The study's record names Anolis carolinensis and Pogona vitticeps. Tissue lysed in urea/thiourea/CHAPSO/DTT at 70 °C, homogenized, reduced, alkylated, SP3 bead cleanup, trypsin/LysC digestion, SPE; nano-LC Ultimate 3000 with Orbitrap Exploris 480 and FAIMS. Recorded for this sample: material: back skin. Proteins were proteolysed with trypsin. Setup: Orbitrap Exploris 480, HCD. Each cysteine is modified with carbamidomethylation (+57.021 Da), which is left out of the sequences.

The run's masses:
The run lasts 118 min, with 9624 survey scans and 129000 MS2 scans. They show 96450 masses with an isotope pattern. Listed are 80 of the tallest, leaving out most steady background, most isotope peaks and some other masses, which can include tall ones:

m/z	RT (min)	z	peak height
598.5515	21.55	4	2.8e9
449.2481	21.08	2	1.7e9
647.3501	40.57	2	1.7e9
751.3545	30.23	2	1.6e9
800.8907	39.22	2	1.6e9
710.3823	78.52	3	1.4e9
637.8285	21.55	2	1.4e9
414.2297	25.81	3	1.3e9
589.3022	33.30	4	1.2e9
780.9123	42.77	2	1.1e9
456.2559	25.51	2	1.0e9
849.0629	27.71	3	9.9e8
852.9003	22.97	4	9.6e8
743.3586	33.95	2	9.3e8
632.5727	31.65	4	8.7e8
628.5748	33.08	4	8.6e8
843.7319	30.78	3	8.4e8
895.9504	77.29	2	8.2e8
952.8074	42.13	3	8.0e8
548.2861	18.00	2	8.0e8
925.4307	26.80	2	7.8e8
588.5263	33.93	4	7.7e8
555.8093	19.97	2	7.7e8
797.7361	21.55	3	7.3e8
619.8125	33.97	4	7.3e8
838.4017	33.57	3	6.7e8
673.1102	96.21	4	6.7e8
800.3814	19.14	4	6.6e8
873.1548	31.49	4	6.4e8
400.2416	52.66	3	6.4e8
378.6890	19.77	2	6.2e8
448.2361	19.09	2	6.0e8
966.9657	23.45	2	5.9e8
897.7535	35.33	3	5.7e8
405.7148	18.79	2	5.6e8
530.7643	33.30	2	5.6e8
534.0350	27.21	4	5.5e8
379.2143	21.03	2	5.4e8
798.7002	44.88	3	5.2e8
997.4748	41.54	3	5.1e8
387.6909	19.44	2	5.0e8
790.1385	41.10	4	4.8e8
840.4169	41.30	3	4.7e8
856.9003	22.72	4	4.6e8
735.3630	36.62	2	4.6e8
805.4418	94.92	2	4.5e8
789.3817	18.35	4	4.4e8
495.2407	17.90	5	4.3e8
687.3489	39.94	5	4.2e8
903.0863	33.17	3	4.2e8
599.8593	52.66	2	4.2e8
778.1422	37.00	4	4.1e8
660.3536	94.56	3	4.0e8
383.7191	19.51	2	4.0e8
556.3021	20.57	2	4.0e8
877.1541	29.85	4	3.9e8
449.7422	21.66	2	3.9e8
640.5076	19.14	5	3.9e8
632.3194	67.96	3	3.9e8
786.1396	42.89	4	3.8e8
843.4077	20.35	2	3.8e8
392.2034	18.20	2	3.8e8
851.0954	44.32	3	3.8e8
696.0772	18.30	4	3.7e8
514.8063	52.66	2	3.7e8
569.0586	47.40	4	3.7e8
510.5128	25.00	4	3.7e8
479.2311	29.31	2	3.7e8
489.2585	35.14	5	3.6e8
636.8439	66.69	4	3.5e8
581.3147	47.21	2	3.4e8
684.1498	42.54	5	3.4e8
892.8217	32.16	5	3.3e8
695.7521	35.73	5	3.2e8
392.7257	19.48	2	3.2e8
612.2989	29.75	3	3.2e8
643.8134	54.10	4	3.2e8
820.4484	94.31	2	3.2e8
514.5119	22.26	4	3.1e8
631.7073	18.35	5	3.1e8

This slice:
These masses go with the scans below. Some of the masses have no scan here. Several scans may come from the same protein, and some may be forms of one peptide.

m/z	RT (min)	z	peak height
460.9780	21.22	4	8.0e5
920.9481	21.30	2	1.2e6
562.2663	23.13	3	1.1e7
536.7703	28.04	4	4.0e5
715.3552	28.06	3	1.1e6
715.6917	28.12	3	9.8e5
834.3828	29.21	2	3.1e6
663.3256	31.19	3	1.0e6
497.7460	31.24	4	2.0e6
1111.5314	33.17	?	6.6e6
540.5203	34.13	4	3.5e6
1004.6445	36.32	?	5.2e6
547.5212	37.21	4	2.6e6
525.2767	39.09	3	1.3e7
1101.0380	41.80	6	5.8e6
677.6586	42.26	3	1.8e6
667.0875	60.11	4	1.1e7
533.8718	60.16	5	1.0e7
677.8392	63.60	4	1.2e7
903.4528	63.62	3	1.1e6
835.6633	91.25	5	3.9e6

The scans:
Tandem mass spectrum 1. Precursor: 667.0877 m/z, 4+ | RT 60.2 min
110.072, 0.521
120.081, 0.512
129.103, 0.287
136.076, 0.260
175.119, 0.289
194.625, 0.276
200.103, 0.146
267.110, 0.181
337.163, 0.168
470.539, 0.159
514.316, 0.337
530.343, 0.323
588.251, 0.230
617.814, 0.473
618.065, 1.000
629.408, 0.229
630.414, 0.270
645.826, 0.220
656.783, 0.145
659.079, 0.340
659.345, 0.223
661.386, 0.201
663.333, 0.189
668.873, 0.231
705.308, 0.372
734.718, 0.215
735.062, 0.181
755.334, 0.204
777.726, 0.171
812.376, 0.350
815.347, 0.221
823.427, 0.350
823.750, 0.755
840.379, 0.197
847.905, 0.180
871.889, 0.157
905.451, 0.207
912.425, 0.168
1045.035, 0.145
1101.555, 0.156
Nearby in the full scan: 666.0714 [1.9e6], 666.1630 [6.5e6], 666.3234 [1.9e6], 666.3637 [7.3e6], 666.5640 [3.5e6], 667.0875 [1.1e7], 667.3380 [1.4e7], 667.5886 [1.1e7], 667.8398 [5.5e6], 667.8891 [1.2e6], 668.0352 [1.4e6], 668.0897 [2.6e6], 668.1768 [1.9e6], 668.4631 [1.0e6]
Proposed peptide: AQHELEEAEERADIAESQVNKLR
Estimated confidence: 60%
Other candidates: other, 40%
Source protein: Myosin-3 (LOC110075072, A0ABM5FM89), if the peptide is right
Interpreted peaks: [(175.119, "y1 +R"), (530.343, "y4 +NKL"), (629.408, "y5 +V"), (200.103, "b2 +AQ"), (337.163, "b3 +H"), (110.072, "Imm-H")]

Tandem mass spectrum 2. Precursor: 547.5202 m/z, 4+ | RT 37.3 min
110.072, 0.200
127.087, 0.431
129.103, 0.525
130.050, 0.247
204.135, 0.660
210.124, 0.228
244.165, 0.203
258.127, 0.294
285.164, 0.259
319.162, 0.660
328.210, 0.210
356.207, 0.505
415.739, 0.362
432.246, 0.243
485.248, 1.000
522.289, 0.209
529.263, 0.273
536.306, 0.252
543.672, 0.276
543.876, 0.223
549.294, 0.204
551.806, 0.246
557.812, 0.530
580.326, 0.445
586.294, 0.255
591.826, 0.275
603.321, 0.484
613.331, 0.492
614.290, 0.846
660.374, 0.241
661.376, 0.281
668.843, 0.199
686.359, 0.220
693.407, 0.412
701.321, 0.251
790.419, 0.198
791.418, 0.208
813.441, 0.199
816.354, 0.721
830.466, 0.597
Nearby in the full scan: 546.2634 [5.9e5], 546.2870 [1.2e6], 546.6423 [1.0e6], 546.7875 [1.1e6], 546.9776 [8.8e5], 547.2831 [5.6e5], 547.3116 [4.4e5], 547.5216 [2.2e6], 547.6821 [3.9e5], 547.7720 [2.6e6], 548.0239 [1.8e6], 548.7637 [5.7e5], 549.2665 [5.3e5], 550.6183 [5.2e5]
Proposed peptide: RQAEESDEQANVHLSK[Carbamyl]FR
Estimated confidence: 80%
Other candidates: other, 20%
Source protein: Myosin-3 (LOC110075072, A0ABM5FM89), if the peptide is right
Interpreted peaks: [(580.326, "y4"), (693.407, "y5 +L"), (830.466, "y6 +H"), (415.739, "y6²⁺"), (522.289, "y8²⁺ +NV"), (557.812, "y9²⁺ +A"), (686.359, "y11²⁺ +EQ"), (285.164, "b2 +RQ"), (356.207, "b3 +A"), (485.248, "b4 +E"), (614.290, "b5 +E"), (701.321, "b6 +S"), (816.354, "b7 +D"), (813.441, "y6-NH3"), (549.294, "y9-NH3²⁺"), (613.331, "y10-NH3²⁺"), (328.210, "a3"), (586.294, "a5"), (110.072, "Imm-H")]

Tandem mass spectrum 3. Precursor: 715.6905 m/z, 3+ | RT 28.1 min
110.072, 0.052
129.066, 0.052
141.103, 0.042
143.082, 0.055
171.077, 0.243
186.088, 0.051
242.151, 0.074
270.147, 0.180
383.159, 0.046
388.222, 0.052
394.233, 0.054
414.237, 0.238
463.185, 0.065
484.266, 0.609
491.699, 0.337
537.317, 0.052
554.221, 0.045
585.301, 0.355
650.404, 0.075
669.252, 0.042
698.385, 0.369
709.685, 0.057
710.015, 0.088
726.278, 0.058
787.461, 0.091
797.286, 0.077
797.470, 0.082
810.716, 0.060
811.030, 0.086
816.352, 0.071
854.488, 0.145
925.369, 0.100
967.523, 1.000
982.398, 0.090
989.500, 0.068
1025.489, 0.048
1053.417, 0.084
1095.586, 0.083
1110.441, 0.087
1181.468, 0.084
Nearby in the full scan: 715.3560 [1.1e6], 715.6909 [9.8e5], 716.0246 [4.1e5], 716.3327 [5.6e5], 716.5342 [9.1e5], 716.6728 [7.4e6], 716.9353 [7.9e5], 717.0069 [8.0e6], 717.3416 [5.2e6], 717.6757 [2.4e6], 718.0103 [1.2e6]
Proposed peptide: RQAEESDEQANVHLSKFR picked at isotope +1
Estimated confidence: 55%
Other candidates: other, 45%
Source protein: Myosin-3 (LOC110075072, A0ABM5FM89), if the peptide is right
Interpreted peaks: [(537.317, "y4"), (650.404, "y5 +L"), (787.461, "y6 +H"), (394.233, "y6²⁺"), (816.352, "b7"), (709.685, "precursor-NH3³⁺"), (110.072, "Imm-H"), (710.015, "precursor-NH3³⁺+i")]

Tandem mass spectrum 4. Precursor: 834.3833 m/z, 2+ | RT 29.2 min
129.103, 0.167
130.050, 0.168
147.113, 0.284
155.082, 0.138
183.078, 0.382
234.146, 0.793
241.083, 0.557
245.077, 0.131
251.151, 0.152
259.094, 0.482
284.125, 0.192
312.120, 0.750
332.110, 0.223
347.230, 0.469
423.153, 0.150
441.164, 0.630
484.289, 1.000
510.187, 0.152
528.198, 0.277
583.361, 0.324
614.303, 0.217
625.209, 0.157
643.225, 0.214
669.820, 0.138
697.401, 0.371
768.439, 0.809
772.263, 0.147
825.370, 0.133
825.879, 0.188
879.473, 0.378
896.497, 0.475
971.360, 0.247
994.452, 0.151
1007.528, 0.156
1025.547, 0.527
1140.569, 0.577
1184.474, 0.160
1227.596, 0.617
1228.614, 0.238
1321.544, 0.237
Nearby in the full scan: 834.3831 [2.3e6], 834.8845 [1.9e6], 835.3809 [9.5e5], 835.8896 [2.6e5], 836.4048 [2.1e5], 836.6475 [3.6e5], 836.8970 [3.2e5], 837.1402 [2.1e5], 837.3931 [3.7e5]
Proposed peptide: [Gln->pyro-Glu]-QAEESDEQANVHLSK
Estimated confidence: 99%
Source protein: Myosin-3 (LOC110075072, A0ABM5FM89)
Interpreted peaks: [(147.113, "y1 +K"), (234.146, "y2 +S"), (347.230, "y3 +L"), (484.289, "y4 +H"), (583.361, "y5 +V"), (697.401, "y6 +N"), (768.439, "y7 +A"), (896.497, "y8 +Q"), (1025.547, "y9 +E"), (1140.569, "y10 +D"), (1227.596, "y11 +S"), (614.303, "y11²⁺"), (183.078, "b2 +[Gln->pyro-Glu]-QA"), (312.120, "b3 +E"), (441.164, "b4 +E"), (528.198, "b5 +S"), (643.225, "b6 +D"), (772.263, "b7 +E"), (971.360, "b9 +QA"), (1184.474, "b11 +NV"), (1321.544, "b12 +H"), (129.103, "y1-H2O"), (879.473, "y8-NH3"), (1007.528, "y9-H2O"), (669.820, "y12-H2O²⁺"), (423.153, "b4-H2O"), (510.187, "b5-H2O"), (625.209, "b6-H2O"), (155.082, "a2"), (284.125, "a3"), (825.370, "precursor-H2O²⁺"), (241.083, "internal EE-H2O"), (245.077, "internal DE"), (251.151, "internal HL"), (259.094, "internal EE"), (332.110, "internal ESD"), (825.879, "precursor-H2O²⁺+i")]

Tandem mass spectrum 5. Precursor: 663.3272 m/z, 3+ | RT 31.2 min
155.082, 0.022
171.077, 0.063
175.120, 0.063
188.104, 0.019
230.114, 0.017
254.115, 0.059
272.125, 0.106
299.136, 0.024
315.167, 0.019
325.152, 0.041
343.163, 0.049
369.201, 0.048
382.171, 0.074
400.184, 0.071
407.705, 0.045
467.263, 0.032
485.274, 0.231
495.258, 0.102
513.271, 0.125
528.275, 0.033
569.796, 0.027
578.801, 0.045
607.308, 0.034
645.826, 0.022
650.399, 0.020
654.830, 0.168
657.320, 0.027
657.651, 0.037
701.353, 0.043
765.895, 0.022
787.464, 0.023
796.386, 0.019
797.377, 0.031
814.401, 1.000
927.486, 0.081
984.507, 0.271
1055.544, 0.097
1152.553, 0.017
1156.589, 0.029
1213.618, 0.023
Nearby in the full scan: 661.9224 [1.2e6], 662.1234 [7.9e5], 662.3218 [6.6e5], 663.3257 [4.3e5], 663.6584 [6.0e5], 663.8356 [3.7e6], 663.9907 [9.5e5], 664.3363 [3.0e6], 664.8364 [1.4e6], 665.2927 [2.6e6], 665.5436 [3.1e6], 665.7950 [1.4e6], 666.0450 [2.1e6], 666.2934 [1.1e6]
Proposed peptide: QAEESDEQANVHLSKFR
Estimated confidence: 90%
Source protein: Myosin-3 (LOC110075072, A0ABM5FM89)
Interpreted peaks: [(175.120, "y1 +R"), (650.399, "y5"), (787.464, "y6 +H"), (765.895, "y13²⁺"), (657.320, "precursor-H2O³⁺"), (657.651, "precursor-NH3³⁺")]

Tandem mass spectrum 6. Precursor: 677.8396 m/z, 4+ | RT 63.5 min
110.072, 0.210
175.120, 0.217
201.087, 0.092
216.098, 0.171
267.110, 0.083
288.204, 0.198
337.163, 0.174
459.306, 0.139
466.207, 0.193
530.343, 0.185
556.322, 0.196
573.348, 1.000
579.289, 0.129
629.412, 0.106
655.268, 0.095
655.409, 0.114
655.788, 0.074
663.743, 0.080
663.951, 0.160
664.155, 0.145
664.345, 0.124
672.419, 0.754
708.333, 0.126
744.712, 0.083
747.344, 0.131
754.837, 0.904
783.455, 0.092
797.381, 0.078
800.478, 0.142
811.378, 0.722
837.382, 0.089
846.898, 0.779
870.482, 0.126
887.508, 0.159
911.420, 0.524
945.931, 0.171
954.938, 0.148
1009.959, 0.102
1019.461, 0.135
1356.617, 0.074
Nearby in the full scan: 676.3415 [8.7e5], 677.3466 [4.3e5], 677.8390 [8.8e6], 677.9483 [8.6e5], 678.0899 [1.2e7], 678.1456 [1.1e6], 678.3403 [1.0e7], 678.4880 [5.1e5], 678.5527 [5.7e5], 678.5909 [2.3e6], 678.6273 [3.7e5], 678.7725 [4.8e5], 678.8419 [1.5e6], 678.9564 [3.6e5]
Proposed peptide: AQHELEEAEERADIAESQVNK[Carbamyl]LR
Estimated confidence: 90%
Source protein: Myosin-3 (LOC110075072, A0ABM5FM89)
Interpreted peaks: [(175.120, "y1 +R"), (288.204, "y2 +L"), (459.306, "y3 +K[Carbamyl]"), (573.348, "y4 +N"), (672.419, "y5 +V"), (800.478, "y6 +Q"), (887.508, "y7 +S"), (337.163, "b3 +AQH"), (466.207, "b4 +E"), (579.289, "b5 +L"), (708.333, "b6 +E"), (837.382, "b7 +E"), (754.837, "b13²⁺"), (811.378, "b14²⁺ +I"), (846.898, "b15²⁺ +A"), (911.420, "b16²⁺ +E"), (954.938, "b17²⁺ +S"), (556.322, "y4-NH3"), (783.455, "y6-NH3"), (870.482, "y7-NH3"), (945.931, "b17-H2O²⁺"), (1009.959, "b18-H2O²⁺"), (201.087, "internal EA"), (216.098, "internal SQ"), (267.110, "internal HE"), (110.072, "Imm-H")]

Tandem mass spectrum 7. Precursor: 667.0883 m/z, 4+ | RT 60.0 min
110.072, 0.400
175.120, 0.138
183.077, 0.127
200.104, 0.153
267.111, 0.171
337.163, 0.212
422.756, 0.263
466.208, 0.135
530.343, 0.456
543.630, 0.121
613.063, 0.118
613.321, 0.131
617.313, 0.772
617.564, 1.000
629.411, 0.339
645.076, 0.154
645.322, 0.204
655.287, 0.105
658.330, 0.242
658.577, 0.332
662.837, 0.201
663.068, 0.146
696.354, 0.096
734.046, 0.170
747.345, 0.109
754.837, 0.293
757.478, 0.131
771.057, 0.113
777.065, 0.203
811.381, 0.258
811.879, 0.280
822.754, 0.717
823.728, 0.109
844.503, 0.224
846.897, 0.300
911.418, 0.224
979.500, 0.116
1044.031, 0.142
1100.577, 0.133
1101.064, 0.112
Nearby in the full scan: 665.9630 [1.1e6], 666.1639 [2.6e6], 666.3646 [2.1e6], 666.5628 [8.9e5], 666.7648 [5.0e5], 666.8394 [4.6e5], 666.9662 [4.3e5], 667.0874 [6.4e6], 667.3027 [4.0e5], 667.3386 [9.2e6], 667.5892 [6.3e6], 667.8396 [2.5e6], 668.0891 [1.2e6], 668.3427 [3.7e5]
Against scan 6, this peptide measures about 43.01 Da lighter. The peaks in common include that scan's b3, b4, b13²⁺, b14²⁺, b15²⁺, b16²⁺ and y1. Moved by the same mass: scan 6's y4 to 530.343, y5 to 629.411, y6 to 757.478, y7 to 844.503.
Proposed peptide: AQHELEEAEERADIAESQVNKLR
Estimated confidence: 99%
Source protein: Myosin-3 (LOC110075072, A0ABM5FM89)
Interpreted peaks: [(175.120, "y1 +R"), (530.343, "y4 +NKL"), (629.411, "y5 +V"), (757.478, "y6 +Q"), (844.503, "y7 +S"), (422.756, "y7²⁺"), (543.630, "y14³⁺"), (979.500, "y17²⁺ +EAE"), (1044.031, "y18²⁺ +E"), (696.354, "y18³⁺"), (1100.577, "y19²⁺ +L"), (734.046, "y19³⁺"), (777.065, "y20³⁺ +E"), (822.754, "y21³⁺ +H"), (617.313, "y21⁴⁺"), (200.104, "b2 +AQ"), (337.163, "b3 +H"), (466.208, "b4 +E"), (754.837, "b13²⁺"), (811.381, "b14²⁺ +I"), (846.897, "b15²⁺ +A"), (911.418, "b16²⁺ +E"), (183.077, "b2-NH3"), (662.837, "precursor-NH3⁴⁺"), (267.111, "internal HE"), (110.072, "Imm-H"), (617.564, "y21⁴⁺+i"), (811.879, "b14²⁺+i")]

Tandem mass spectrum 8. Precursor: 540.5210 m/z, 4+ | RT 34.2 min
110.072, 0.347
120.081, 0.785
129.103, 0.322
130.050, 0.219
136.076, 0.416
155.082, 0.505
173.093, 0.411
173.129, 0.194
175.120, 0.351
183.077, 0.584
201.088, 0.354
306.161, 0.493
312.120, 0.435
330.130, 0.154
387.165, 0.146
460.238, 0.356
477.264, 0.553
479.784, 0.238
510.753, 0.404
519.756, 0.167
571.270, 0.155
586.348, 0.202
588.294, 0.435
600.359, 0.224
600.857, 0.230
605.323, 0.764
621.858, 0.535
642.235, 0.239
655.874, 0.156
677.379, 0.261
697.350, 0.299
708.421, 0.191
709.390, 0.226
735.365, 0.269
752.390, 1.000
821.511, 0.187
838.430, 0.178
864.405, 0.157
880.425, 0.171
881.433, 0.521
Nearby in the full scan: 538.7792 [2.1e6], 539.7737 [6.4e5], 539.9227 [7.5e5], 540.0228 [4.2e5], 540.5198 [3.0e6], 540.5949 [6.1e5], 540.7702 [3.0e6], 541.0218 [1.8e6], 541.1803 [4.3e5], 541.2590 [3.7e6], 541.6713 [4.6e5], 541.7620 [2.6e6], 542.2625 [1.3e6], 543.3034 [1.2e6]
Proposed peptide: QAEESDEQANVHLSK[Carbamyl]FRK
Estimated confidence: 35%
Other candidates: other, 65%
Source protein: Myosin-3 (LOC110075072, A0ABM5FM89), if the peptide is right
Interpreted peaks: [(708.421, "y5"), (821.511, "y6 +L"), (479.784, "y7²⁺ +H"), (586.348, "y9²⁺ +NV"), (621.858, "y10²⁺ +A"), (129.103, "y1-H2O"), (677.379, "y11-NH3²⁺"), (183.077, "b2-NH3"), (312.120, "b3-NH3"), (642.235, "b6-H2O"), (330.130, "internal AEE"), (110.072, "Imm-H"), (120.081, "Imm-F")]

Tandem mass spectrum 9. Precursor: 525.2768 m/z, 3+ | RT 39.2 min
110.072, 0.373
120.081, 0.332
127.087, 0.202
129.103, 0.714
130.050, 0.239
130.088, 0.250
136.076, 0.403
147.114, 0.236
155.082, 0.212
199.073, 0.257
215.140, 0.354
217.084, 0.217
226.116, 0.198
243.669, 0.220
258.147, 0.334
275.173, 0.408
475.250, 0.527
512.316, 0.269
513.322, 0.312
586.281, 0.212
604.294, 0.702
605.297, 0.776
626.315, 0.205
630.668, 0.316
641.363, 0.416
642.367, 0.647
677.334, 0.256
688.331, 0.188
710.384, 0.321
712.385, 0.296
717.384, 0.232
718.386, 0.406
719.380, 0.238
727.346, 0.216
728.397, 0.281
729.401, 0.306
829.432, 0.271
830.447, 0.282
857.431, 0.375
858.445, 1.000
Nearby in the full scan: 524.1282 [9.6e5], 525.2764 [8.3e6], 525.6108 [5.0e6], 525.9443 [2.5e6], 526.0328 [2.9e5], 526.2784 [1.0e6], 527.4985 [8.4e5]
Proposed peptide: IRELESELEAEQK
Estimated confidence: 99%
Source protein: Myosin-3 (LOC110075072, A0ABM5FM89)
Interpreted peaks: [(147.114, "y1 +K"), (275.173, "y2 +Q"), (475.250, "y4 +AE"), (604.294, "y5 +E"), (717.384, "y6 +L"), (512.316, "b4"), (641.363, "b5 +E"), (728.397, "b6 +S"), (857.431, "b7 +E"), (129.103, "y1-H2O"), (130.088, "y1-NH3"), (258.147, "y2-NH3"), (586.281, "y5-H2O"), (127.087, "b2-NH3²⁺"), (710.384, "b6-H2O")]

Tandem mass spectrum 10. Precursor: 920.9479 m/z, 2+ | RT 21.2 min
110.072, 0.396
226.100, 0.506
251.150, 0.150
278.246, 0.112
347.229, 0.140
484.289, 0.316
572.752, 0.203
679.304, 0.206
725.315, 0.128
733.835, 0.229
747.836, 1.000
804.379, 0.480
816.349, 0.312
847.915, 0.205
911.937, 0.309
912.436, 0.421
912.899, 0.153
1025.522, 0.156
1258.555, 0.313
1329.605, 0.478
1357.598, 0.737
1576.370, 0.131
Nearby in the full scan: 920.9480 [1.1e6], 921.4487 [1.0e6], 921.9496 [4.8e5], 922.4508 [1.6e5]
Compared with scan 4, this peptide measures about 173.13 Da heavier. Shared peaks include scan 4's y3 and y4. Shifted by that mass: scan 4's b6 to 816.349 (b7 here), b11 to 1357.598 (b12 here).
Proposed peptide: RQAEESDEQANVHLSK
Estimated confidence: 90%
Source protein: Myosin-3 (LOC110075072, A0ABM5FM89)
Interpreted peaks: [(347.229, "y3 +LSK"), (484.289, "y4 +H"), (816.349, "b7"), (572.752, "b10²⁺ +EQA"), (1357.598, "b12 +NV"), (679.304, "b12²⁺"), (747.836, "b13²⁺ +H"), (804.379, "b14²⁺ +L"), (1329.605, "a12"), (911.937, "precursor-H2O²⁺"), (912.436, "precursor-NH3²⁺"), (251.150, "internal HL"), (110.072, "Imm-H")]

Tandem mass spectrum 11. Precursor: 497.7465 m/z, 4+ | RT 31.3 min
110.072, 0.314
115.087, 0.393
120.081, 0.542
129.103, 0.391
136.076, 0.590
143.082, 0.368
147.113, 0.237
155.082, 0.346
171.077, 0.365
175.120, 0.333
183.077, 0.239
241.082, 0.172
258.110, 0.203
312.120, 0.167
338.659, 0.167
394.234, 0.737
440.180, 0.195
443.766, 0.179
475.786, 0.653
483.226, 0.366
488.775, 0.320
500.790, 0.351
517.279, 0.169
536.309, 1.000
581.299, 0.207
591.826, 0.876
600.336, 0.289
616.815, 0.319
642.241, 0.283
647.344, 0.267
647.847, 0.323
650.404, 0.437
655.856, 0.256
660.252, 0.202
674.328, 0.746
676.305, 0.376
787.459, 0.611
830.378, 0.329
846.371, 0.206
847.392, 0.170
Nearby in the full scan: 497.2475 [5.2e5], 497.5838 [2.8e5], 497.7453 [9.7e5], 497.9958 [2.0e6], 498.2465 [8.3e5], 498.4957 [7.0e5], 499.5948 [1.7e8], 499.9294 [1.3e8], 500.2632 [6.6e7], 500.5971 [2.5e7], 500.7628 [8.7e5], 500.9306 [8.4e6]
Same neutral mass as scan 5, at another charge and at about the same time. Shared peaks include scan 5's y1, y5 and y6.
Proposed peptide: QAEESDEQANVHLSKFR
Estimated confidence: 99%
Source protein: Myosin-3 (LOC110075072, A0ABM5FM89)
Interpreted peaks: [(175.120, "y1 +R"), (650.404, "y5"), (787.459, "y6 +H"), (394.234, "y6²⁺"), (443.766, "y7²⁺ +V"), (500.790, "y8²⁺ +N"), (536.309, "y9²⁺ +A"), (600.336, "y10²⁺ +Q"), (660.252, "b6"), (591.826, "y10-NH3²⁺"), (655.856, "y11-H2O²⁺"), (183.077, "b2-NH3"), (312.120, "b3-NH3"), (440.180, "b4-H2O"), (642.241, "b6-H2O"), (258.110, "internal EQ"), (110.072, "Imm-H"), (120.081, "Imm-F")]

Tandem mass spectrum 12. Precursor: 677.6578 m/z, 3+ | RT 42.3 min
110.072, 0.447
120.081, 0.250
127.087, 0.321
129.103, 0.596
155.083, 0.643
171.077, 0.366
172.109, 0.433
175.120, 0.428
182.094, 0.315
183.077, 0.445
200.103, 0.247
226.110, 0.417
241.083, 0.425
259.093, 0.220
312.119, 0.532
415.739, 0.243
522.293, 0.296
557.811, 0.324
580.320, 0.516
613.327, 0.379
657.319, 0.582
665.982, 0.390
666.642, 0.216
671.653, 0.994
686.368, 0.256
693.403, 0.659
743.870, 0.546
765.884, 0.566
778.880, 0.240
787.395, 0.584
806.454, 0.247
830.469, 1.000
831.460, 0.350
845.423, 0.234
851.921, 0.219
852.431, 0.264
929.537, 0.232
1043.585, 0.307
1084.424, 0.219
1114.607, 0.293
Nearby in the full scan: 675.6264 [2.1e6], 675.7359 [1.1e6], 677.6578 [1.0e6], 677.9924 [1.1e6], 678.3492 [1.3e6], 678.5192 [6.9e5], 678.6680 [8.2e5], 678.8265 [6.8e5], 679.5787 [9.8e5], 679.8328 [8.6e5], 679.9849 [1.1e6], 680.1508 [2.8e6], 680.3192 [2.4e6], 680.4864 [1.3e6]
Relative to scan 5, the neutral mass is about 42.99 Da heavier. Recurring here: that scan's y1. Moved by the same mass, divided by the ion's charge: scan 5's y5 to 693.403, y6 to 830.469, y13²⁺ to 787.395.
Proposed peptide: QAEESDEQANVHLSK[Carbamyl]FR
Estimated confidence: 85%
Other candidates: other, 15%
Source protein: Myosin-3 (LOC110075072, A0ABM5FM89)
Interpreted peaks: [(175.120, "y1 +R"), (580.320, "y4 +SK[Carbamyl]F"), (693.403, "y5 +L"), (830.469, "y6 +H"), (415.739, "y6²⁺"), (929.537, "y7 +V"), (1043.585, "y8 +N"), (522.293, "y8²⁺"), (1114.607, "y9 +A"), (557.811, "y9²⁺"), (686.368, "y11²⁺ +EQ"), (743.870, "y12²⁺ +D"), (787.395, "y13²⁺ +S"), (851.921, "y14²⁺ +E"), (200.103, "b2 +QA"), (613.327, "y10-NH3²⁺"), (778.880, "y13-NH3²⁺"), (182.094, "b2-H2O"), (183.077, "b2-NH3"), (312.119, "b3-NH3"), (1084.424, "b10-H2O"), (172.109, "a2"), (671.653, "precursor-H2O³⁺"), (241.083, "internal EE-H2O"), (259.093, "internal EE"), (110.072, "Imm-H"), (120.081, "Imm-F")]

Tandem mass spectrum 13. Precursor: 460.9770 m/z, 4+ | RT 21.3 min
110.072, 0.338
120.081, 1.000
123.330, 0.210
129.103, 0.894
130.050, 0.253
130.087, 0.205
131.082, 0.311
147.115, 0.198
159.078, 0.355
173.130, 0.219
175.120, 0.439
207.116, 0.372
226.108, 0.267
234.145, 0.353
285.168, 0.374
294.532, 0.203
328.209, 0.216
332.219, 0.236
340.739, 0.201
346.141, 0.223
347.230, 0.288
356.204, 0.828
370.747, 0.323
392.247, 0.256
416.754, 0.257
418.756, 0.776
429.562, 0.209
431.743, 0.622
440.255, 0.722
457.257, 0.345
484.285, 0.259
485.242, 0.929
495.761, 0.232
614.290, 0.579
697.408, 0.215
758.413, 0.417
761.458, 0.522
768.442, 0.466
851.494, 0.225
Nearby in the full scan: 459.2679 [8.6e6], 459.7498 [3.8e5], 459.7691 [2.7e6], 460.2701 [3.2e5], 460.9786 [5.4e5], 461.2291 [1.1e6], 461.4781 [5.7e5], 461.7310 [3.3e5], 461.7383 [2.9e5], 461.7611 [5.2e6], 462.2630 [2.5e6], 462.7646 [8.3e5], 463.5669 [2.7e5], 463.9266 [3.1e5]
Relative to scan 4, the neutral mass is about 173.13 Da heavier. Shared peaks include scan 4's y1, y2, y3, y4, y6 and y7. Shifted by that mass: scan 4's b2 to 356.204 (b3 here), b3 to 485.242 (b4 here), b4 to 614.290 (b5 here).
Proposed peptide: RQAEESDEQANVHLSK
Estimated confidence: 99%
Source protein: Myosin-3 (LOC110075072, A0ABM5FM89)
Interpreted peaks: [(147.115, "y1 +K"), (234.145, "y2 +S"), (347.230, "y3 +L"), (484.285, "y4 +H"), (697.408, "y6 +NV"), (768.442, "y7 +A"), (285.168, "b2 +RQ"), (356.204, "b3 +A"), (485.242, "b4 +E"), (614.290, "b5 +E"), (129.103, "y1-H2O"), (130.087, "y1-NH3"), (328.209, "a3"), (457.257, "a4"), (110.072, "Imm-H")]

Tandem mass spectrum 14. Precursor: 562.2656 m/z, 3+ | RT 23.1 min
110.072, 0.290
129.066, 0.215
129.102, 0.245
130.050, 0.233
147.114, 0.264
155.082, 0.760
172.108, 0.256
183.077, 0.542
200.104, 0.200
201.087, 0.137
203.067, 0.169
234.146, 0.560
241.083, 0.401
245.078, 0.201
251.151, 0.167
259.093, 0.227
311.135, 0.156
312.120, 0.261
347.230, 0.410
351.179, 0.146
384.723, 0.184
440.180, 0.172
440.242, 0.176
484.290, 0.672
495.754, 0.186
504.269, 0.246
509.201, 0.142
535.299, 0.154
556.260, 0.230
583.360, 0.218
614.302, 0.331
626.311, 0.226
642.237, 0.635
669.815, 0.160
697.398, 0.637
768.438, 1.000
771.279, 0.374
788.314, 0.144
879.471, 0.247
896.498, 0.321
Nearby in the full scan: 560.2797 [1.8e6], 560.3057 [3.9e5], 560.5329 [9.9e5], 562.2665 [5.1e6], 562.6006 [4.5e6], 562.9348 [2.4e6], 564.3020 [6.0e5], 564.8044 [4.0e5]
Relative to scan 4, this peptide measures about 17.02 Da heavier. Recurring here: scan 4's y2, y3, y4, y5, y6, y7, y8 and y11²⁺. Moved by the same mass: that scan's b2 to 200.104.
Proposed peptide: QAEESDEQANVHLSK
Estimated confidence: 99%
Source protein: Myosin-3 (LOC110075072, A0ABM5FM89)
Interpreted peaks: [(147.114, "y1 +K"), (234.146, "y2 +S"), (347.230, "y3 +L"), (484.290, "y4 +H"), (583.360, "y5 +V"), (697.398, "y6 +N"), (768.438, "y7 +A"), (384.723, "y7²⁺"), (896.498, "y8 +Q"), (614.302, "y11²⁺ +SDE"), (200.104, "b2 +QA"), (129.102, "y1-H2O"), (879.471, "y8-NH3"), (440.242, "y8-NH3²⁺"), (504.269, "y9-H2O²⁺"), (669.815, "y12-H2O²⁺"), (183.077, "b2-NH3"), (311.135, "b3-H2O"), (312.120, "b3-NH3"), (440.180, "b4-H2O"), (642.237, "b6-H2O"), (771.279, "b7-H2O"), (172.108, "a2"), (556.260, "precursor-H2O³⁺"), (201.087, "internal AE"), (203.067, "internal SD"), (241.083, "internal EE-H2O"), (245.078, "internal DE"), (251.151, "internal HL"), (259.093, "internal EE"), (351.179, "internal NVH"), (110.072, "Imm-H")]

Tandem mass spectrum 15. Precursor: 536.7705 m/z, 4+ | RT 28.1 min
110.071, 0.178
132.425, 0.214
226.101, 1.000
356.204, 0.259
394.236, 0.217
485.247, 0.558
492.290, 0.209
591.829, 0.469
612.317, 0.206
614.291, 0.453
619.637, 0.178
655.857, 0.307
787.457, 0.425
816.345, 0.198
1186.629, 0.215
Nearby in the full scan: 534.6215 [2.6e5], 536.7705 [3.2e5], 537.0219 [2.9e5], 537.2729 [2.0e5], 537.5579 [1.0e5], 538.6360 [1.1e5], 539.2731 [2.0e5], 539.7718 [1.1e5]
Against scan 11, the neutral mass is about 156.10 Da heavier. Shared peaks include that scan's y6 and y6²⁺. Shifted by that mass: scan 11's b6 to 816.345 (b7 here).
Proposed peptide: RQAEESDEQANVHLSKFR
Estimated confidence: 90%
Source protein: Myosin-3 (LOC110075072, A0ABM5FM89)
Interpreted peaks: [(787.457, "y6"), (394.236, "y6²⁺"), (356.204, "b3 +RQA"), (485.247, "b4 +E"), (614.291, "b5 +E"), (816.345, "b7 +SD"), (591.829, "y10-NH3²⁺"), (655.857, "y11-H2O²⁺"), (110.071, "Imm-H")]

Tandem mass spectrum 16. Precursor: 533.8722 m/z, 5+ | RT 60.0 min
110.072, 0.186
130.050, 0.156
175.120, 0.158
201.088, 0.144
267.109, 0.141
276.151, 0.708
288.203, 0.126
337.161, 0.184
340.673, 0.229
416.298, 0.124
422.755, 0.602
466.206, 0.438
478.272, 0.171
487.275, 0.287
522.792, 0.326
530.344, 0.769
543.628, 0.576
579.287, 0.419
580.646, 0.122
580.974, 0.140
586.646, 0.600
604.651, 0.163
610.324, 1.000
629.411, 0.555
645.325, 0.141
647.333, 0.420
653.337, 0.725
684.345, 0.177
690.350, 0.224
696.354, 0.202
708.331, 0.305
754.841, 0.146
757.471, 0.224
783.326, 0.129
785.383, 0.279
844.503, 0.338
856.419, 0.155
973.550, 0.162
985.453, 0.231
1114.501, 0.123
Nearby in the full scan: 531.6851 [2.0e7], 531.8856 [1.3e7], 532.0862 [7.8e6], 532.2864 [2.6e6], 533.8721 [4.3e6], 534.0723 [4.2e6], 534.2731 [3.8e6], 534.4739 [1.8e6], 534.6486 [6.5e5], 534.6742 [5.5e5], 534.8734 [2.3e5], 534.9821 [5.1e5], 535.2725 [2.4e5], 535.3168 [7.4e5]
Same neutral mass as scan 7, in a different charge state and at about the same time. Shared peaks include scan 7's y1, y4, y5, y6, y7, y7²⁺, y14³⁺ and y18³⁺.
Proposed peptide: AQHELEEAEERADIAESQVNKLR
Estimated confidence: 99%
Source protein: Myosin-3 (LOC110075072, A0ABM5FM89)
Interpreted peaks: [(175.120, "y1 +R"), (288.203, "y2 +L"), (416.298, "y3 +K"), (530.344, "y4 +N"), (629.411, "y5 +V"), (757.471, "y6 +Q"), (844.503, "y7 +S"), (422.755, "y7²⁺"), (973.550, "y8 +E"), (487.275, "y8²⁺"), (522.792, "y9²⁺ +A"), (543.628, "y14³⁺"), (586.646, "y15³⁺ +E"), (610.324, "y16³⁺ +A"), (653.337, "y17³⁺ +E"), (696.354, "y18³⁺ +E"), (337.161, "b3 +AQH"), (466.206, "b4 +E"), (579.287, "b5 +L"), (708.331, "b6 +E"), (754.841, "b13²⁺"), (478.272, "y8-H2O²⁺"), (201.088, "internal EA"), (267.109, "internal HE"), (110.072, "Imm-H")]

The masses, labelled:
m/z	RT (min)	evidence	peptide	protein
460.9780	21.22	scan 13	RQAEESDEQANVHLSK	Myosin-3 (A0ABM5FM89)
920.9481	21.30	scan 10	RQAEESDEQANVHLSK	Myosin-3 (A0ABM5FM89)
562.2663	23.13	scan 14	QAEESDEQANVHLSK	Myosin-3 (A0ABM5FM89)
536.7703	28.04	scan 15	RQAEESDEQANVHLSKFR	Myosin-3 (A0ABM5FM89)
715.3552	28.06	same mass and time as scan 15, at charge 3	RQAEESDEQANVHLSKFR	Myosin-3 (A0ABM5FM89)
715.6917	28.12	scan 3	RQAEESDEQANVHLSKFR picked at isotope +1 (uncertain)	Myosin-3 (A0ABM5FM89), if the peptide is right
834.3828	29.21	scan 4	[Gln->pyro-Glu]-QAEESDEQANVHLSK	Myosin-3 (A0ABM5FM89)
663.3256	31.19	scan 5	QAEESDEQANVHLSKFR	Myosin-3 (A0ABM5FM89)
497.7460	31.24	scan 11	QAEESDEQANVHLSKFR	Myosin-3 (A0ABM5FM89)
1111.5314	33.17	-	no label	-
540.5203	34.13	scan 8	QAEESDEQANVHLSK[Carbamyl]FRK (only a guess)	Myosin-3 (A0ABM5FM89), if the peptide is right
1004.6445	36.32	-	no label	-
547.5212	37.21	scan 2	RQAEESDEQANVHLSK[Carbamyl]FR (uncertain)	Myosin-3 (A0ABM5FM89), if the peptide is right
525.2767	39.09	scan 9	IRELESELEAEQK	Myosin-3 (A0ABM5FM89)
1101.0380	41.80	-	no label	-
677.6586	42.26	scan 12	QAEESDEQANVHLSK[Carbamyl]FR	Myosin-3 (A0ABM5FM89)
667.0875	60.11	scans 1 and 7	AQHELEEAEERADIAESQVNKLR	Myosin-3 (A0ABM5FM89)
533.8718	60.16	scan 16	AQHELEEAEERADIAESQVNKLR	Myosin-3 (A0ABM5FM89)
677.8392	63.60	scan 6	AQHELEEAEERADIAESQVNK[Carbamyl]LR	Myosin-3 (A0ABM5FM89)
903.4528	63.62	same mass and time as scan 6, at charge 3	AQHELEEAEERADIAESQVNK[Carbamyl]LR	Myosin-3 (A0ABM5FM89)
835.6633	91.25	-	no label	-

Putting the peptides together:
- Scans 4, 5, 6, 7, 9, 10, 11, 12, 13, 14, 15 and 16: 6 peptides of Myosin-3 (LOC110075072, A0ABM5FM89). These scans cover residues 1858-1870, 1919-1936 and 1938-1960 of its 1977 residues. Scans 1, 2, 3 and 8 may belong here too.